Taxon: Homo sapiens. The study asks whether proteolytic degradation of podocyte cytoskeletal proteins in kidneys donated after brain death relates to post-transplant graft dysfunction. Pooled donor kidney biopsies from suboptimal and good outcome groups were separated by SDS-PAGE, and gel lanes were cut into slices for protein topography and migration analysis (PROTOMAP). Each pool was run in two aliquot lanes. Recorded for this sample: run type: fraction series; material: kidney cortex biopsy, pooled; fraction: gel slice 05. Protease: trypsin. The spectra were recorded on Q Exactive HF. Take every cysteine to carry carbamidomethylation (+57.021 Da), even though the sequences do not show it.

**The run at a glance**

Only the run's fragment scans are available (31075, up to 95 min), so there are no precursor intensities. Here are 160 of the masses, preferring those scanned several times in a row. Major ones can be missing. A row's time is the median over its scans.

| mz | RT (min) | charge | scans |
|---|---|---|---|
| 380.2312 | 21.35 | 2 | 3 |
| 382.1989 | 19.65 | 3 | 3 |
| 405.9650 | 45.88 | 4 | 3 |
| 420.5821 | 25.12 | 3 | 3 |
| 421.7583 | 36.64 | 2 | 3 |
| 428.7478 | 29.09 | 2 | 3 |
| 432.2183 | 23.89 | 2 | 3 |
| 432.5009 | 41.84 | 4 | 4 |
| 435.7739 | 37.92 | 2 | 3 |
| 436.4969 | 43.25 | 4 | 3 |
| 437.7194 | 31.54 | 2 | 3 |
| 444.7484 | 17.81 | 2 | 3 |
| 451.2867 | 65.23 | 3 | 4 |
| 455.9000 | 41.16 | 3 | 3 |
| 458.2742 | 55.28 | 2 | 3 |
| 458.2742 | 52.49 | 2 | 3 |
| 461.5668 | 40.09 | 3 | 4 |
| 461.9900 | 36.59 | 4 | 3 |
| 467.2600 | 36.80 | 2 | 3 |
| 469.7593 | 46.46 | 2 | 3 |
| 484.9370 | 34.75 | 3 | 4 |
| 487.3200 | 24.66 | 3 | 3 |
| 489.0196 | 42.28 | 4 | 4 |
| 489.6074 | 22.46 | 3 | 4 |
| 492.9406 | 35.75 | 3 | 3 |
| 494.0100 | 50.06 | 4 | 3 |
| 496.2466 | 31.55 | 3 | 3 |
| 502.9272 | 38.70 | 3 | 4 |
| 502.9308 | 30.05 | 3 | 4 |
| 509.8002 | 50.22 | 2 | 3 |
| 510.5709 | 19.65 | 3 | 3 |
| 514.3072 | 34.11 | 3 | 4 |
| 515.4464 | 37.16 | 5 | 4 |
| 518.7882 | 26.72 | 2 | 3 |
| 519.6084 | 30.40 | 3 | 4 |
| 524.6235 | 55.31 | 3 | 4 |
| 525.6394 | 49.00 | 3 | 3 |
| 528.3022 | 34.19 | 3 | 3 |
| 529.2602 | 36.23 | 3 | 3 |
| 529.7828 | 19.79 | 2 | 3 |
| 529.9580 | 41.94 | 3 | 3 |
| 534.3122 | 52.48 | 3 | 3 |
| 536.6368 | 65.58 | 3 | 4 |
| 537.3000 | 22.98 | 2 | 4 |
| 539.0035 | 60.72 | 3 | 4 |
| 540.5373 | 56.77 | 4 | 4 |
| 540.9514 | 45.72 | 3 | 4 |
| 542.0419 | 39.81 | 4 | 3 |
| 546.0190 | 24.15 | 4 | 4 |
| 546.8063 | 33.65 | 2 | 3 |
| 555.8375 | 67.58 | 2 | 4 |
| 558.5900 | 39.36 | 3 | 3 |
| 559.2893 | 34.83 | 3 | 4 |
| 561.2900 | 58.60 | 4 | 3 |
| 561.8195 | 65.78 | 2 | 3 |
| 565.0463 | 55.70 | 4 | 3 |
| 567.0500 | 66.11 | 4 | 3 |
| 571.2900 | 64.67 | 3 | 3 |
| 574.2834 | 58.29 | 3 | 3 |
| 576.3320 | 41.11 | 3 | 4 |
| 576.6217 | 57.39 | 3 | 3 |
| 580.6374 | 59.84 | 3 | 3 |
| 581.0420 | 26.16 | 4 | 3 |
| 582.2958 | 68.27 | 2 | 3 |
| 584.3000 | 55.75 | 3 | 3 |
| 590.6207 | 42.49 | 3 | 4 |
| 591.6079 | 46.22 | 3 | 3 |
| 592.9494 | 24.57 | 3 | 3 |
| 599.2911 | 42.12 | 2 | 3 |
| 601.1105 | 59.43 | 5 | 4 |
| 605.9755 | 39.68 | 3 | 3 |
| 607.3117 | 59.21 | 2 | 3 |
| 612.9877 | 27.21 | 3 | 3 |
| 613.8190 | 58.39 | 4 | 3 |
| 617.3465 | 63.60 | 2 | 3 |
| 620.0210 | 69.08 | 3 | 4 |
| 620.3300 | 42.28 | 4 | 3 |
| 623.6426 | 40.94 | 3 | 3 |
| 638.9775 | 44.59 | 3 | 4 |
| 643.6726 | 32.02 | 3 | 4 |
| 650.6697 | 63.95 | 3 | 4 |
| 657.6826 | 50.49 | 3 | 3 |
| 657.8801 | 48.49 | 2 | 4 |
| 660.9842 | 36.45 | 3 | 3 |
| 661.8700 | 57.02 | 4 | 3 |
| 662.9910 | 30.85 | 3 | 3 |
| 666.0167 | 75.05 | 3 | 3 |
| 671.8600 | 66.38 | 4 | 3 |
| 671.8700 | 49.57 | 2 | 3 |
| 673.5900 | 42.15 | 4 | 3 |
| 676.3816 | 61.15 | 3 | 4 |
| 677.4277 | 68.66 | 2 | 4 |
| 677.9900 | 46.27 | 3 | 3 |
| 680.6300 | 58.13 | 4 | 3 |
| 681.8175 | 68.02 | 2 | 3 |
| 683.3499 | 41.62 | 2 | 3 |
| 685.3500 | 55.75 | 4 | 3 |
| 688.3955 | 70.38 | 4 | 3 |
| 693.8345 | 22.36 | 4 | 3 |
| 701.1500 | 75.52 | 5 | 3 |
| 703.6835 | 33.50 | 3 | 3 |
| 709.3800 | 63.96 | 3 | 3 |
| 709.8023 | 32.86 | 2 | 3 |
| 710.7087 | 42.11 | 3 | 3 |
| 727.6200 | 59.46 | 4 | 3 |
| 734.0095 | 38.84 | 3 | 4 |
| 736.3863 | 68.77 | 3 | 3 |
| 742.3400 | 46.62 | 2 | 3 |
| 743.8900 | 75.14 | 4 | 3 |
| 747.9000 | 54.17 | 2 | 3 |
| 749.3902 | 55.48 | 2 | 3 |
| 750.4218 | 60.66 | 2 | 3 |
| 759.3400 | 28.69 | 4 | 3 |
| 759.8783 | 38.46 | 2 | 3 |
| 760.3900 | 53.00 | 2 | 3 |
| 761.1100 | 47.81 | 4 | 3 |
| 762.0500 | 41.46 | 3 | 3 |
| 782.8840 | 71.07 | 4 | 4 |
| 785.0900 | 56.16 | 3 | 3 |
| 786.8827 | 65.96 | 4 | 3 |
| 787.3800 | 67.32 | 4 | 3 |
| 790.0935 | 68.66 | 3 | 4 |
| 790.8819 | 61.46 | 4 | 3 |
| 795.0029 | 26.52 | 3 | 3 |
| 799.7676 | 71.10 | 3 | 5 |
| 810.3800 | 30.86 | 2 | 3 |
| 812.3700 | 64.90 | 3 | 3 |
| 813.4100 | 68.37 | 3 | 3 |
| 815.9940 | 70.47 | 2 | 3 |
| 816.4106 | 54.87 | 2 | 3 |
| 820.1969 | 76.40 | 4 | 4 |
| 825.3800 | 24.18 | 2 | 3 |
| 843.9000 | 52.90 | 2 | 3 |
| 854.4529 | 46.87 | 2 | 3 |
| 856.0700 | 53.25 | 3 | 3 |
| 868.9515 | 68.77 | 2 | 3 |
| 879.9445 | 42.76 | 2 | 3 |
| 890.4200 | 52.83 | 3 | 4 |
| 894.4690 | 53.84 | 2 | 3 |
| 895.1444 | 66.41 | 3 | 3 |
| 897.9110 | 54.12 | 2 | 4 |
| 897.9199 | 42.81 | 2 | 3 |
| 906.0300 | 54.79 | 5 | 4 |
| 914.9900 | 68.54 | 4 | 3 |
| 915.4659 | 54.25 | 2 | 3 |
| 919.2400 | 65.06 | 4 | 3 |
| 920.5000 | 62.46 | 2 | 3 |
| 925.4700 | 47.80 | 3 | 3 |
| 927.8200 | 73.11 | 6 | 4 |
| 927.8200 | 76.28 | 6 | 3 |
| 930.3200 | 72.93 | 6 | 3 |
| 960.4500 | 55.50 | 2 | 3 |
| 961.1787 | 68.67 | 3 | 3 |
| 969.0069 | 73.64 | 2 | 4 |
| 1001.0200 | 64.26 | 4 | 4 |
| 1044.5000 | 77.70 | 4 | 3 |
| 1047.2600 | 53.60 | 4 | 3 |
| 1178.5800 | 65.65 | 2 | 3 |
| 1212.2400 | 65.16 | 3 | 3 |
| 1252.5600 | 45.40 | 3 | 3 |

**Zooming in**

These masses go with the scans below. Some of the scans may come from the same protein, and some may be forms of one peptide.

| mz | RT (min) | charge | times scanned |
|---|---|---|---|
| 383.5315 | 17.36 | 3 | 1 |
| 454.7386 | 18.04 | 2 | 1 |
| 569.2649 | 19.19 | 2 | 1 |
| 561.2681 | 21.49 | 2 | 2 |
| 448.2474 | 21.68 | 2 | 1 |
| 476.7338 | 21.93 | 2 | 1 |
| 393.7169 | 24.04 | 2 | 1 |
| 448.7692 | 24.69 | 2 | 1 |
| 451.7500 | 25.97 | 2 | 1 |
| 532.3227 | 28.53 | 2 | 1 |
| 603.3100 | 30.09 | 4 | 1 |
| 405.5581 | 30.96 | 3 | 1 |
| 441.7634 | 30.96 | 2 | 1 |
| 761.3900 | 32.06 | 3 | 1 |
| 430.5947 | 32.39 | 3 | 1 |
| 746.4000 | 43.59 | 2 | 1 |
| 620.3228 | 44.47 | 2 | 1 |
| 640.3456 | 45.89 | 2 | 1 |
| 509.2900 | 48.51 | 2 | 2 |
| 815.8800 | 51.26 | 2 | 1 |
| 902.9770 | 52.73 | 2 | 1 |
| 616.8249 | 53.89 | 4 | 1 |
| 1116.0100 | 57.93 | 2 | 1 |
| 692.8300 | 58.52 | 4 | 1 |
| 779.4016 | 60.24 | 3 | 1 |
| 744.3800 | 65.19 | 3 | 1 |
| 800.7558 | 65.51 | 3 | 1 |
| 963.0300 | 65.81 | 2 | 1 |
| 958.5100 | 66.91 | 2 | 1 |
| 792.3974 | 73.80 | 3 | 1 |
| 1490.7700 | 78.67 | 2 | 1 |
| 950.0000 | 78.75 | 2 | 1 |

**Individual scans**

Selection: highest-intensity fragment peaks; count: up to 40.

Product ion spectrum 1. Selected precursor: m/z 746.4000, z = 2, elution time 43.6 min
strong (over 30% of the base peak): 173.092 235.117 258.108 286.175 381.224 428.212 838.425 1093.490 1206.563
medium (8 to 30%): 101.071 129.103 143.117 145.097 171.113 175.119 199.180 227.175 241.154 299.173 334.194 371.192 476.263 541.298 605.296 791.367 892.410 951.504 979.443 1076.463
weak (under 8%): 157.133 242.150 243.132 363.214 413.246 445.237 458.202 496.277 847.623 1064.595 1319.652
Peak annotations: {"381.22": "y(3)", "371.19": "y(6)^2+", "838.43": "y(7)", "951.50": "y(8)", "476.26": "y(8)^2+", "1064.60": "y(9)", "171.11": "b(2)", "299.17": "b(3)", "428.21": "b(4)", "541.30": "b(5)", "129.10": "y(1)-H2O", "363.21": "y(3)-H2O", "143.12": "a(2)", "101.07": "imm. Q"}
Possible identities:
1. AVQELLPSCIPHK (confident, 99%)

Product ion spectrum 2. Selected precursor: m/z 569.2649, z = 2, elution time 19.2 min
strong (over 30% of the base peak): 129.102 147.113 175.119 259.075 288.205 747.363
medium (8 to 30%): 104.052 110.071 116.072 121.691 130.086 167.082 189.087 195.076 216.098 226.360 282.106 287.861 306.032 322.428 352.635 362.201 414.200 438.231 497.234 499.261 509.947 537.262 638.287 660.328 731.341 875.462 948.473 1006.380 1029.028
Peak annotations: {"175.12": "y(1)", "288.21": "y(2)", "660.33": "y(5)", "747.36": "y(6)", "875.46": "y(7)", "438.23": "y(7)^2+", "414.20": "b(4)-CH4SO", "352.64": "b(6)-NH3^2+", "537.26": "p-CH4SO^2+", "104.05": "imm. M"}
Possible identities:
1. M[Oxidation]DKSNEELR (confident, 99%)

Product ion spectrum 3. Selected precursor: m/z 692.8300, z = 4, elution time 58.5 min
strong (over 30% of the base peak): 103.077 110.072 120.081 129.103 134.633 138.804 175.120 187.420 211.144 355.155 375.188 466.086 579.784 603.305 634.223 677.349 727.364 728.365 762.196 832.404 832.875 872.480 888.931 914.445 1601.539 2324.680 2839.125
Peak annotations: {"175.12": "y(1)", "375.19": "y(6)^2+", "603.31": "y(10)^2+", "832.40": "y(14)^2+", "888.93": "y(15)^2+", "634.22": "b(5)", "110.07": "imm. H", "120.08": "imm. F"}
Possible identities:
1. DSRDCPFLISSHFLLDDGMETRR at M+1 (fairly confident, 90%)

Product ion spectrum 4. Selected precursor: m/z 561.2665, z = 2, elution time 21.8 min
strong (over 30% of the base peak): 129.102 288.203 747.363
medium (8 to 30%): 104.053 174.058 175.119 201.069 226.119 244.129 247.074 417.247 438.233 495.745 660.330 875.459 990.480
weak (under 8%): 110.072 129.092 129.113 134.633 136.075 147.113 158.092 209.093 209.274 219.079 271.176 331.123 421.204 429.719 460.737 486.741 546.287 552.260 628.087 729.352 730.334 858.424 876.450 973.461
Compared with scan 2, the neutral mass is about 16.00 Da lighter. The peaks in common include that scan's y(1), y(2), y(5), y(6), y(7) and y(7)^2+.
Peak annotations: {"175.12": "y(1)", "288.20": "y(2)", "417.25": "y(3)", "546.29": "y(4)", "660.33": "y(5)", "747.36": "y(6)", "875.46": "y(7)", "438.23": "y(7)^2+", "990.48": "y(8)", "495.75": "y(8)^2+", "247.07": "b(2)", "158.09": "y(1)-NH3", "271.18": "y(2)-NH3", "729.35": "y(6)-H2O", "730.33": "y(6)-NH3", "858.42": "y(7)-NH3", "429.72": "y(7)-NH3^2+", "973.46": "y(8)-NH3", "486.74": "y(8)-H2O^2+", "219.08": "a(2)", "552.26": "p-H2O^2+", "244.13": "int. DK", "331.12": "int. SNE", "104.05": "imm. M", "129.11": "imm. R"}
Possible identities:
1. MDKSNEELR (confident, 99%)

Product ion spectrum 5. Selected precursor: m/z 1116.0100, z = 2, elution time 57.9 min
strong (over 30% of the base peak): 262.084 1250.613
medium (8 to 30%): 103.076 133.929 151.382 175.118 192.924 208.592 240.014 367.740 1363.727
Peak annotations: {"175.12": "y(1)", "1250.61": "y(11)", "1363.73": "y(12)", "262.08": "b(2)"}
Possible identities:
1. TCNVDYDIGATQCNFILAR (tentative, 60%)
2. another sequence or form (tentative, 40%)

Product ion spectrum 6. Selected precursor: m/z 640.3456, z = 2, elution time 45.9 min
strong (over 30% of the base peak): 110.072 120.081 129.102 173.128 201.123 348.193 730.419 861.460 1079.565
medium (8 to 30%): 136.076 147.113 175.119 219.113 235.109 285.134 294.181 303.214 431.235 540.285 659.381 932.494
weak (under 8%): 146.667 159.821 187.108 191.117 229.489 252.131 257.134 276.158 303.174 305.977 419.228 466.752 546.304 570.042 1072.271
Peak annotations: {"147.11": "y(1)", "303.21": "y(2)", "546.30": "y(4)", "659.38": "y(5)", "730.42": "y(6)", "861.46": "y(7)", "431.24": "y(7)^2+", "932.49": "y(8)", "466.75": "y(8)^2+", "1079.57": "y(9)", "540.29": "y(9)^2+", "201.12": "b(2)", "348.19": "b(3)", "419.23": "b(4)", "129.10": "y(1)-H2O", "173.13": "a(2)", "191.12": "int. FA-CO", "219.11": "int. FA", "120.08": "imm. F"}
Possible identities:
1. SIFAMALQDRK (confident, 99%)

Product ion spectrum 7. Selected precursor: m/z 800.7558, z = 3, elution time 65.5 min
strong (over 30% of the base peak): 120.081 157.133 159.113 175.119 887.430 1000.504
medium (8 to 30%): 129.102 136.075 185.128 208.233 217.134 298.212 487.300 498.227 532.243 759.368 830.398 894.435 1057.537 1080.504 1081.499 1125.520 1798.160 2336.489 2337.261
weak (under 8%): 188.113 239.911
Peak annotations: {"175.12": "y(1)", "532.24": "y(5)", "759.37": "y(7)", "830.40": "y(8)", "887.43": "y(9)", "1000.50": "y(10)", "185.13": "b(2)", "298.21": "b(3)", "1057.54": "b(9)", "157.13": "a(2)", "120.08": "imm. F"}
Possible identities:
1. AIIAWMEKNPFVLGANLNGGER (fairly confident, 90%)

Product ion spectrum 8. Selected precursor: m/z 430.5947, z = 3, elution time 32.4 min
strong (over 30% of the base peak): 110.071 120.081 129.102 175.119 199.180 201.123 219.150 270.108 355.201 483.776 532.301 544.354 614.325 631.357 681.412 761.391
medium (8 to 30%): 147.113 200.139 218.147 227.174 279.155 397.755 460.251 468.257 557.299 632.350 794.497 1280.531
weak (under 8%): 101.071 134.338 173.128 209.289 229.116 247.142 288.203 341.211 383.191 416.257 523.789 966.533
Peak annotations: {"147.11": "y(1)", "544.35": "y(4)", "681.41": "y(5)", "341.21": "y(5)^2+", "794.50": "y(6)", "397.76": "y(6)^2+", "483.78": "y(8)^2+", "532.30": "y(9)^2+", "355.20": "y(9)^3+", "227.17": "b(2)", "129.10": "y(1)-H2O", "200.14": "y(3)-NH3^2+", "523.79": "y(9)-NH3^2+", "199.18": "a(2)", "270.11": "int. PGD", "383.19": "int. LPGD", "101.07": "imm. Q", "110.07": "imm. H"}
Possible identities:
1. LLPGDIHQIRK (confident, 99%)

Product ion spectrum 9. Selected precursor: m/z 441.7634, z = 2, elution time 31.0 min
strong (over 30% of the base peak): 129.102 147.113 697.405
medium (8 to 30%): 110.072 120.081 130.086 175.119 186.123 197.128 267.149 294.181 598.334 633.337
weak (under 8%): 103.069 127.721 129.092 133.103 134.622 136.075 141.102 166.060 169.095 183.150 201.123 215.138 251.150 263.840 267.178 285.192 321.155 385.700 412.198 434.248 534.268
Peak annotations: {"175.12": "y(1)", "598.33": "y(4)", "697.41": "y(5)", "186.12": "b(2)", "285.19": "b(3)", "321.16": "y(2)-NH3", "169.10": "b(2)-NH3", "267.18": "b(3)-H2O", "120.08": "imm. F", "136.08": "imm. Y"}
Possible identities:
1. GKVFIYR (leaning, 80%)
2. another sequence or form (doubtful, 20%)

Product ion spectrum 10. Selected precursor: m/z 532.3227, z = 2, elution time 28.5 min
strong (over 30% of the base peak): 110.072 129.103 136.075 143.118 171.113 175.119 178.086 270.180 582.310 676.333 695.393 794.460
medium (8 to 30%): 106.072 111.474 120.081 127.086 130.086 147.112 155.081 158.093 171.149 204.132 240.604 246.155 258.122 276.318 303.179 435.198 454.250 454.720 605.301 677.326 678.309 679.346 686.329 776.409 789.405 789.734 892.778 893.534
Peak annotations: {"175.12": "y(1)", "246.16": "y(2)", "454.25": "y(4)", "582.31": "y(5)", "695.39": "y(6)", "794.46": "y(7)", "893.53": "y(8)", "171.11": "b(2)", "270.18": "b(3)", "158.09": "y(1)-NH3", "143.12": "a(2)", "110.07": "imm. H"}
Possible identities:
1. AVVVIQAHAR (confident, 99%)

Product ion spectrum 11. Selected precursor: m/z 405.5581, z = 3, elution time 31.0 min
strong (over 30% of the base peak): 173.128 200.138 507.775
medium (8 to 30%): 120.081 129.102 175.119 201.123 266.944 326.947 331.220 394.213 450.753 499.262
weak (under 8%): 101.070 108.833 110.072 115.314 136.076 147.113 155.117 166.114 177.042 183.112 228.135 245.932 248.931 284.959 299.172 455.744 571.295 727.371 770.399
Peak annotations: {"175.12": "y(1)", "331.22": "y(2)", "166.11": "y(2)^2+", "394.21": "y(7)^2+", "450.75": "y(8)^2+", "507.78": "y(9)^2+", "201.12": "b(2)", "571.30": "y(5)-NH3", "499.26": "y(9)-NH3^2+", "183.11": "b(2)-H2O", "173.13": "a(2)", "200.14": "int. LN-CO", "228.14": "int. LN", "299.17": "int. NIA", "101.07": "imm. Q"}
Possible identities:
1. SLNIAQAADRR (confident, 99%)

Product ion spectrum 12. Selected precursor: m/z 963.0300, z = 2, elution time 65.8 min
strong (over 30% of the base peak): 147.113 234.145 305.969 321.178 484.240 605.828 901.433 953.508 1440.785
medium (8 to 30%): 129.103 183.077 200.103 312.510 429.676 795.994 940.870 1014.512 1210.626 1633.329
Peak annotations: {"147.11": "y(1)", "234.15": "y(2)", "321.18": "y(3)", "484.24": "y(4)", "901.43": "b(8)", "1014.51": "b(9)", "1440.79": "b(13)", "129.10": "y(1)-H2O", "1210.63": "b(11)-H2O", "605.83": "b(11)-H2O^2+", "953.51": "p-H2O^2+"}
Possible identities:
1. NRDVLSTDILTLVYSSK at M+1 (fairly confident, 90%)

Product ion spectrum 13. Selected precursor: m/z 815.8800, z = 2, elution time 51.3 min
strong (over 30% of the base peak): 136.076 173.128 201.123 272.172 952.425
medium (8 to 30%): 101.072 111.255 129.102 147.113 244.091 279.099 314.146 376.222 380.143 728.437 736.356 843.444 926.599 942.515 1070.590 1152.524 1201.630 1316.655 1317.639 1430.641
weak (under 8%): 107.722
Peak annotations: {"147.11": "y(1)", "736.36": "y(6)", "952.43": "y(8)", "1430.64": "y(12)", "201.12": "b(2)", "129.10": "y(1)-H2O", "173.13": "a(2)", "279.10": "int. YD", "380.14": "int. YDT", "136.08": "imm. Y"}
Possible identities:
1. SIYDTVTDTEMVEK (fairly confident, 90%)
Likely interfering peptide: NAQDMQVDETLIPR, 2+, precursor 815.40. Ions: y(2) 272.17, b(3) 314.15, y(9) 1070.59, y(10) 1201.63, y(11) 1316.66

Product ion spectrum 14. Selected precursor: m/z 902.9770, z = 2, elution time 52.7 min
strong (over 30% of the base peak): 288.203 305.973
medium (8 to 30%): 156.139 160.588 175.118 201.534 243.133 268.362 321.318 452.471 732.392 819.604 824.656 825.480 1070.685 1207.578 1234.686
Peak annotations: {"175.12": "y(1)", "288.20": "y(2)", "732.39": "y(6)", "1234.69": "y(10)", "243.13": "b(2)"}
Possible identities:
1. ELAEQLEFIKNSDIR (fairly confident, 90%)

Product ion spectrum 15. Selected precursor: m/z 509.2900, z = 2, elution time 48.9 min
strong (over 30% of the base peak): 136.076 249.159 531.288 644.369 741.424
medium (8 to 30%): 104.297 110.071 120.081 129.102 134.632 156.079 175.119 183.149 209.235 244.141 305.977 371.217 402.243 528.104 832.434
Peak annotations: {"175.12": "y(1)", "402.24": "y(3)", "531.29": "y(4)", "644.37": "y(5)", "741.42": "y(6)", "371.22": "y(6)^2+", "249.16": "a(2)", "136.08": "imm. Y"}
Possible identities:
1. YLPLENLR (confident, 99%)

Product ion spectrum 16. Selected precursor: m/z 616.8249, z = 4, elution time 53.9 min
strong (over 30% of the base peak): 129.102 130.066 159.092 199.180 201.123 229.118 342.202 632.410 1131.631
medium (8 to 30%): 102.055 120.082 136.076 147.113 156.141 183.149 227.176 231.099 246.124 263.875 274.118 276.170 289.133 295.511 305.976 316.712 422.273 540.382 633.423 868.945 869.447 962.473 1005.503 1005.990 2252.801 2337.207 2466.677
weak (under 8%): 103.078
Peak annotations: {"147.11": "y(1)", "422.27": "y(3)", "632.41": "y(5)", "316.71": "y(5)^2+", "1131.63": "y(10)", "868.95": "y(15)^2+", "1005.50": "y(17)^2+", "227.18": "b(2)", "342.20": "b(3)", "129.10": "y(1)-H2O", "199.18": "a(2)", "201.12": "int. LS", "229.12": "int. LD", "231.10": "int. TE", "246.12": "int. SW-CO", "274.12": "int. SW", "276.17": "int. FK", "289.13": "int. CK", "102.06": "imm. E", "120.08": "imm. F", "159.09": "imm. W", "869.45": "y(15)^2+ isotope"}
Possible identities:
1. LLDLSWTESCKPTATEPLFKK (fairly confident, 90%)

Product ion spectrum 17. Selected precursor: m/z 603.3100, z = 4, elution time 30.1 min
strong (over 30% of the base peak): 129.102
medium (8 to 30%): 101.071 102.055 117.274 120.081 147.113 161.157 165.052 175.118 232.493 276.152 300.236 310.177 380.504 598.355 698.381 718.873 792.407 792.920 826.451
Peak annotations: {"147.11": "y(1)", "276.15": "y(2)", "598.36": "y(5)", "718.87": "y(12)^2+", "792.41": "y(13)^2+", "698.38": "b(7)", "826.45": "b(8)", "129.10": "y(1)-H2O", "101.07": "imm. Q", "102.06": "imm. E", "120.08": "imm. F"}
Possible identities:
1. KLAAQEGQFTEPRPEEPPKEK at M+1 (tentative, 50%)
2. KLAAQEGQ[Deamidated]FTEPRPEEPPKEK (doubtful, 25%)
3. KLAAQ[Deamidated]EGQFTEPRPEEPPKEK (doubtful, 10%)

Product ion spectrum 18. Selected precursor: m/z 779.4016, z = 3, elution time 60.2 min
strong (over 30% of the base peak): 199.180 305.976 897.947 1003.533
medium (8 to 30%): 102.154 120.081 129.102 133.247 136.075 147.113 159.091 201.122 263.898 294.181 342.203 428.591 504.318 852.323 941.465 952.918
Against scan 16, the neutral mass is about 128.09 Da lighter. Recurring here: scan 16's b(3) and y(1). Shifted by that mass, divided by the ion's charge: scan 16's y(3) to 294.18 (y(2) here), y(5) to 504.32 (y(4) here), y(17)^2+ to 941.47 (y(16)^2+ here).
Peak annotations: {"147.11": "y(1)", "294.18": "y(2)", "504.32": "y(4)", "897.95": "y(15)^2+", "941.47": "y(16)^2+", "342.20": "b(3)", "129.10": "y(1)-H2O", "199.18": "a(2)", "201.12": "int. LS", "120.08": "imm. F", "159.09": "imm. W"}
Possible identities:
1. LLDLSWTESCKPTATEPLFK (fairly confident, 90%)

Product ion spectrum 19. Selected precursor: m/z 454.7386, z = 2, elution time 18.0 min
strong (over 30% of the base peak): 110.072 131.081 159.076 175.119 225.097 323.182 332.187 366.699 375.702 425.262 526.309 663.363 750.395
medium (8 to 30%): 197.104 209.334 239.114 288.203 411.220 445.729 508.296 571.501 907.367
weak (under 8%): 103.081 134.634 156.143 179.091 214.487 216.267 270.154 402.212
Peak annotations: {"175.12": "y(1)", "288.20": "y(2)", "425.26": "y(3)", "526.31": "y(4)", "663.36": "y(5)", "332.19": "y(5)^2+", "750.40": "y(6)", "375.70": "y(6)^2+", "411.22": "y(7)^2+", "159.08": "b(2)", "508.30": "y(4)-H2O", "323.18": "y(5)-H2O^2+", "366.70": "y(6)-H2O^2+", "402.21": "y(7)-H2O^2+", "131.08": "a(2)", "445.73": "p-H2O^2+", "197.10": "int. SH-CO", "225.10": "int. SH", "239.11": "int. HT", "110.07": "imm. H"}
Possible identities:
1. SASHTHIR (confident, 99%)

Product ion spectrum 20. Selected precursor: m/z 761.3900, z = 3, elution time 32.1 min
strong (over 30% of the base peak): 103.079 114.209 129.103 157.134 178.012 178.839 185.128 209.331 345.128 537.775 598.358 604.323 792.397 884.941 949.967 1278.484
Peak annotations: {"598.36": "y(5)", "792.40": "y(13)^2+", "884.94": "y(15)^2+", "185.13": "b(2)", "129.10": "y(1)-H2O", "157.13": "a(2)"}
Possible identities:
1. LAAQEGQFTEPRPEEPPKEK at M+1 (tentative, 60%)
2. another sequence or form (tentative, 40%)

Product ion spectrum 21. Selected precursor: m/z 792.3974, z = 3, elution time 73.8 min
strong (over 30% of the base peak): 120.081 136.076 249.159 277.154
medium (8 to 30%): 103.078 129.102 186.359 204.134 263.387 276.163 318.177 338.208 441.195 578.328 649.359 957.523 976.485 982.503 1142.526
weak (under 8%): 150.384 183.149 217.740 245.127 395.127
Peak annotations: {"204.13": "y(2)", "318.18": "y(3)", "578.33": "y(5)", "649.36": "y(6)", "982.50": "y(9)", "1142.53": "y(10)", "976.49": "y(18)^2+", "277.15": "b(2)", "129.10": "y(1)-H2O", "249.16": "a(2)", "245.13": "int. FP", "441.20": "int. PLDD", "120.08": "imm. F", "136.08": "imm. Y"}
Possible identities:
1. YIFPLDDKAAVCGFEAFINGK (fairly confident, 90%)

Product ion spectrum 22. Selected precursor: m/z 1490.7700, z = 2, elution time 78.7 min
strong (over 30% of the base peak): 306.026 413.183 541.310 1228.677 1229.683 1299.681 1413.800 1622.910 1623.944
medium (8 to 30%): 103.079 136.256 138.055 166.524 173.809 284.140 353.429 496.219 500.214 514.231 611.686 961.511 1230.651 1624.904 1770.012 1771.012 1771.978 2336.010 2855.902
Peak annotations: {"541.31": "y(5)", "961.51": "y(9)", "1228.68": "y(12)", "1299.68": "y(13)", "1622.91": "y(16)", "1770.01": "y(17)", "413.18": "int. PWE", "500.21": "int. SPWE", "514.23": "int. PWET", "1229.68": "y(12) isotope", "1771.01": "y(17) isotope"}
Possible identities:
1. VSPWETSTSSFFPILAPAVGSYLPPTAR at M+2 (tentative, 60%)
2. another sequence or form (tentative, 40%)

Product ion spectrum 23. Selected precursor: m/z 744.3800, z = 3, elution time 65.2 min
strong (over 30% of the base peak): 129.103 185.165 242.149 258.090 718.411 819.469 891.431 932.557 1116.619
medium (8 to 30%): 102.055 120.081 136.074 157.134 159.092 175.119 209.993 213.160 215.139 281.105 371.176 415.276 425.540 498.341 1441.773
Peak annotations: nothing assigned
Possible identities: unassigned

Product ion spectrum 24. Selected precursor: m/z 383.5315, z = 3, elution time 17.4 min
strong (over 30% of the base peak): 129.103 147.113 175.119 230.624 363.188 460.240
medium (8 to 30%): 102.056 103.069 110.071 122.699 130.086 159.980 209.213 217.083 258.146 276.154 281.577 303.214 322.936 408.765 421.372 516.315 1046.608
Peak annotations: {"147.11": "y(1)", "276.15": "y(2)", "363.19": "y(3)", "460.24": "y(4)", "230.62": "y(4)^2+", "129.10": "b(2)^2+", "130.09": "y(1)-NH3", "258.15": "y(2)-H2O", "217.08": "int. TD", "102.06": "imm. E"}
Possible identities:
1. KKSTDEPSEK (confident, 99%)

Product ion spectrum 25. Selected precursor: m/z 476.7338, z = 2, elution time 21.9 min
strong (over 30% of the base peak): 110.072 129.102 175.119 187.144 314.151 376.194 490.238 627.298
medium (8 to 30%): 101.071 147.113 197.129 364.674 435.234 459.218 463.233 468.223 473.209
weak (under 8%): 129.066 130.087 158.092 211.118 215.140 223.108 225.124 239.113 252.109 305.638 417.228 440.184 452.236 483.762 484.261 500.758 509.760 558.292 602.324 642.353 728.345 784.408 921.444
Peak annotations: {"175.12": "y(1)", "376.19": "y(3)", "490.24": "y(4)", "627.30": "y(5)", "314.15": "y(5)^2+", "728.35": "y(6)", "364.67": "y(6)^2+", "225.12": "b(2)", "463.23": "b(4)", "158.09": "y(1)-NH3", "473.21": "y(4)-NH3", "305.64": "y(5)-NH3^2+", "197.13": "a(2)", "435.23": "a(4)", "468.22": "p-NH3^2+", "187.14": "int. LT-CO", "211.12": "int. TH-CO", "215.14": "int. LT", "239.11": "int. TH", "252.11": "int. HN", "101.07": "imm. Q", "110.07": "imm. H"}
Possible identities:
1. [Gln->pyro-Glu]-QLTHNSNR (confident, 99%)

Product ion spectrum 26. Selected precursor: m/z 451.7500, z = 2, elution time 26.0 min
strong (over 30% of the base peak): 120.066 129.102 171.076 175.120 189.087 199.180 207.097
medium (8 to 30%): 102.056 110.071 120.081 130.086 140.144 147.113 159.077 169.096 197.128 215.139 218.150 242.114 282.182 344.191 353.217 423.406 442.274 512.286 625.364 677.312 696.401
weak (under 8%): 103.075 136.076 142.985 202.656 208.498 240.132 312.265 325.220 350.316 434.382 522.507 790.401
Peak annotations: {"120.07": "y(1)", "207.10": "y(2)", "344.19": "b(4)", "512.29": "b(6)", "625.36": "b(7)", "696.40": "b(8)", "102.06": "y(1)-H2O", "189.09": "y(2)-H2O", "240.13": "int. APA", "282.18": "int. PAL", "353.22": "int. APAL"}
Possible identities:
1. GSKAPALAST (confident, 99%)

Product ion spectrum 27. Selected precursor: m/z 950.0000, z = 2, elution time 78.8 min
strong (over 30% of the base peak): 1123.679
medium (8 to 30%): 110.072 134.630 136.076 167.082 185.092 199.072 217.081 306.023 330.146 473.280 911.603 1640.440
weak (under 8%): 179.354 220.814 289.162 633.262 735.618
Peak annotations: {"289.16": "y(2)", "473.28": "y(4)", "911.60": "y(8)", "1123.68": "y(10)", "185.09": "a(2)", "199.07": "int. SE-H2O", "217.08": "int. SE", "136.08": "imm. Y"}
Possible identities:
1. [Gln->pyro-Glu]-QTSEPSYPDVILIAINR (fairly confident, 90%)

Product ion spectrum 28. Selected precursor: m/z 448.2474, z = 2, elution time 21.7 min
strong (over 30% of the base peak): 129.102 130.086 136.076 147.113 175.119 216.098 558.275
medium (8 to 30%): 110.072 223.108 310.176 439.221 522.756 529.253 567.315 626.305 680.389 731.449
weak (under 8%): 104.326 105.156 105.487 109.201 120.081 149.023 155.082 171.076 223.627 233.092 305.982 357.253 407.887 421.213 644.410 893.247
Peak annotations: {"147.11": "y(1)", "310.18": "y(2)", "439.22": "y(3)", "567.32": "y(4)", "216.10": "b(2)", "129.10": "y(1)-H2O", "130.09": "y(1)-NH3", "421.21": "y(3)-H2O", "136.08": "imm. Y"}
Possible identities:
1. TNIKEYK (confident, 99%)

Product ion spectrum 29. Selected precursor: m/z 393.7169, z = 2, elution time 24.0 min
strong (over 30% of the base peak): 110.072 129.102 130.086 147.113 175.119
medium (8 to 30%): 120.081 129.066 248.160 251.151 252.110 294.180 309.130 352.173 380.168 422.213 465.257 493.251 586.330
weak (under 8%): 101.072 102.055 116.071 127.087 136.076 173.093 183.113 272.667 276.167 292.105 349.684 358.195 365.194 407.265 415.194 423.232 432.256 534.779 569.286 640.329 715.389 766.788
Peak annotations: {"147.11": "y(1)", "294.18": "y(2)", "407.27": "y(3)", "272.67": "y(4)^2+", "715.39": "y(6)", "358.20": "y(6)^2+", "129.07": "b(2)", "380.17": "b(4)", "493.25": "b(5)", "129.10": "y(1)-H2O", "130.09": "y(1)-NH3", "349.68": "y(6)-NH3^2+", "101.07": "a(2)", "352.17": "a(4)", "465.26": "a(5)", "251.15": "int. HL", "252.11": "int. NH", "309.13": "int. GNH", "365.19": "int. NHL", "422.21": "int. GNHL", "110.07": "imm. H", "120.08": "imm. F"}
Possible identities:
1. AGNHLFK (confident, 99%)

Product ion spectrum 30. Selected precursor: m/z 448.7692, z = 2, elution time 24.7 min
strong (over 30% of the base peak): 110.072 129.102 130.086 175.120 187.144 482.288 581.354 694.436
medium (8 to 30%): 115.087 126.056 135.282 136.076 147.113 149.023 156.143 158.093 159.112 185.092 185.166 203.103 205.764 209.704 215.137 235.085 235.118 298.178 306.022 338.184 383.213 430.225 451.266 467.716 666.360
Peak annotations: {"175.12": "y(1)", "383.21": "y(3)", "482.29": "y(4)", "581.35": "y(5)", "694.44": "y(6)", "203.10": "b(2)", "158.09": "y(1)-NH3", "185.09": "b(2)-H2O", "298.18": "b(3)-H2O", "110.07": "imm. H"}
Possible identities:
1. TTIVVAHR (confident, 99%)

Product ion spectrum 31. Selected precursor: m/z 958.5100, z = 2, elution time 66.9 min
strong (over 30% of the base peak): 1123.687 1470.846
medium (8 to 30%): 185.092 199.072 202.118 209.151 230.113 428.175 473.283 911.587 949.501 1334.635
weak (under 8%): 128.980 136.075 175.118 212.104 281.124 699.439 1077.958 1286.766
Compared with scan 27, this peptide measures about 17.02 Da heavier. Recurring here: that scan's y(4), y(8) and y(10).
Peak annotations: {"175.12": "y(1)", "473.28": "y(4)", "699.44": "y(6)", "911.59": "y(8)", "1123.69": "y(10)", "1286.77": "y(11)", "1470.85": "y(13)", "230.11": "b(2)", "212.10": "b(2)-H2O", "428.18": "b(4)-H2O", "202.12": "a(2)", "949.50": "p-H2O^2+", "185.09": "int. PS", "136.08": "imm. Y"}
Possible identities:
1. QTSEPSYPDVILIAINR (confident, 99%)

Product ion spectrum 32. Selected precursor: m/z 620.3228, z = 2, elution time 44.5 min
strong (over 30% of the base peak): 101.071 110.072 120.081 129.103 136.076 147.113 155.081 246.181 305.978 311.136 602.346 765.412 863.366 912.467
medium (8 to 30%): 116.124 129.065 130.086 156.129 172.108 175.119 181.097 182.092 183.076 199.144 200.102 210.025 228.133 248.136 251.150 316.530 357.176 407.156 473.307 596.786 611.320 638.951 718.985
Peak annotations: {"147.11": "y(1)", "246.18": "y(2)", "473.31": "y(4)", "602.35": "y(5)", "765.41": "y(6)", "200.10": "b(2)", "129.10": "y(1)-H2O", "130.09": "y(1)-NH3", "182.09": "b(2)-H2O", "183.08": "b(2)-NH3", "311.14": "b(3)-NH3", "863.37": "b(7)-H2O", "101.07": "a(1)", "172.11": "a(2)", "611.32": "p-H2O^2+", "228.13": "int. NI", "357.18": "int. ENI", "407.16": "int. YEN", "120.08": "imm. F", "136.08": "imm. Y"}
Possible identities:
1. QAQFYENIVK (confident, 99%)

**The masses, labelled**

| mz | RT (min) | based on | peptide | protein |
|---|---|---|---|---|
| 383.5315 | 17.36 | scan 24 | KKSTDEPSEK | FBP1 |
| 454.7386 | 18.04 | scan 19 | SASHTHIR | MYO7B |
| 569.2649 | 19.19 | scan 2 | M[Oxidation]DKSNEELR | LAMB1 |
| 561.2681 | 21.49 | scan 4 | MDKSNEELR | LAMB1 |
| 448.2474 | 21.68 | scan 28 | TNIKEYK | ATRN |
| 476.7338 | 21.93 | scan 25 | [Gln->pyro-Glu]-QLTHNSNR | MYO7B |
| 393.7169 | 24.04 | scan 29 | AGNHLFK | MYO7B |
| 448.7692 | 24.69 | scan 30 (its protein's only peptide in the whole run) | TTIVVAHR | ABCB6 (or a close relative) (rests on one peptide) |
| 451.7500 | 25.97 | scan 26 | GSKAPALAST | MYO7B |
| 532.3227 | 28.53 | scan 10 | AVVVIQAHAR | MYO7B |
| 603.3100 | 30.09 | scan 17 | KLAAQEGQFTEPRPEEPPKEK at M+1 (uncertain) | MYO7B |
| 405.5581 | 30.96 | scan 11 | SLNIAQAADRR | MYO7B |
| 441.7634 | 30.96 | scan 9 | GKVFIYR (uncertain) | DOCK1, if the peptide is right |
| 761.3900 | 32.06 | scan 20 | LAAQEGQFTEPRPEEPPKEK at M+1 (uncertain) | MYO7B, if the peptide is right |
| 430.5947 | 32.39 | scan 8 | LLPGDIHQIRK | DOCK1 |
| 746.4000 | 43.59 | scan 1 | AVQELLPSCIPHK | MYO7B |
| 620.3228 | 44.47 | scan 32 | QAQFYENIVK | DOCK1 |
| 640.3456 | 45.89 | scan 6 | SIFAMALQDRK | MYO7B |
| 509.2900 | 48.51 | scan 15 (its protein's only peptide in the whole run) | YLPLENLR | ERBB4 (rests on one peptide) |
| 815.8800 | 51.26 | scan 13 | SIYDTVTDTEMVEK | MYO7B |
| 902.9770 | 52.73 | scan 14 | ELAEQLEFIKNSDIR | LAMB1 |
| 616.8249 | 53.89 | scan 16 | LLDLSWTESCKPTATEPLFKK | PARP4 |
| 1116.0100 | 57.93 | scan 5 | TCNVDYDIGATQCNFILAR (uncertain) | AEBP1, if the peptide is right |
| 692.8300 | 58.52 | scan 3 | DSRDCPFLISSHFLLDDGMETRR at M+1 | PARP4 |
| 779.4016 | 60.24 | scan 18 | LLDLSWTESCKPTATEPLFK | PARP4 |
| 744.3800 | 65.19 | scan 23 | unknown | - |
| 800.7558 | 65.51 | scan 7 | AIIAWMEKNPFVLGANLNGGER | AEBP1 |
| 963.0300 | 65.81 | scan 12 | NRDVLSTDILTLVYSSK at M+1 | MYO7B |
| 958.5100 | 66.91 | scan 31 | QTSEPSYPDVILIAINR | MYO7B |
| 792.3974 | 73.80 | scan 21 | YIFPLDDKAAVCGFEAFINGK | PARP4 |
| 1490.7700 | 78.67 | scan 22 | VSPWETSTSSFFPILAPAVGSYLPPTAR at M+2 (uncertain) | PARP4, if the peptide is right |
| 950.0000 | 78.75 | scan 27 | [Gln->pyro-Glu]-QTSEPSYPDVILIAINR | MYO7B |

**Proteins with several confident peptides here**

- Scans 1, 6, 10, 11, 12, 13, 17, 19, 25, 26, 27, 29 and 31: 12 peptides of Unconventional myosin-VIIb (MYO7B, Q6PIF6). These scans cover residues 385-395, 569-585, 612-618, 858-867, 904-917, 984-991, 1347-1359, 1503-1513, 1587-1607, 1717-1724, 2016-2032 and 2107-2116 of its 2116 residues. Scan 20 may belong here too.
- Scans 2, 4 and 14: 2 peptides of Laminin subunit beta-1 (LAMB1, P07942). These scans cover residues 1301-1315 and 1493-1501 of its 1786 residues.
- Scans 3, 16, 18 and 21: 4 peptides of Protein mono-ADP-ribosyltransferase PARP4 (PARP4, Q9UKK3). These scans cover residues 178-200, 657-677 and 1284-1304 of its 1724 residues. Scan 22 may belong here too.
- Scans 8 and 32: 2 peptides of Dedicator of cytokinesis protein 1 (DOCK1, Q14185). These scans cover residues 387-397 and 1321-1330 of its 1865 residues. Scan 9 may belong here too.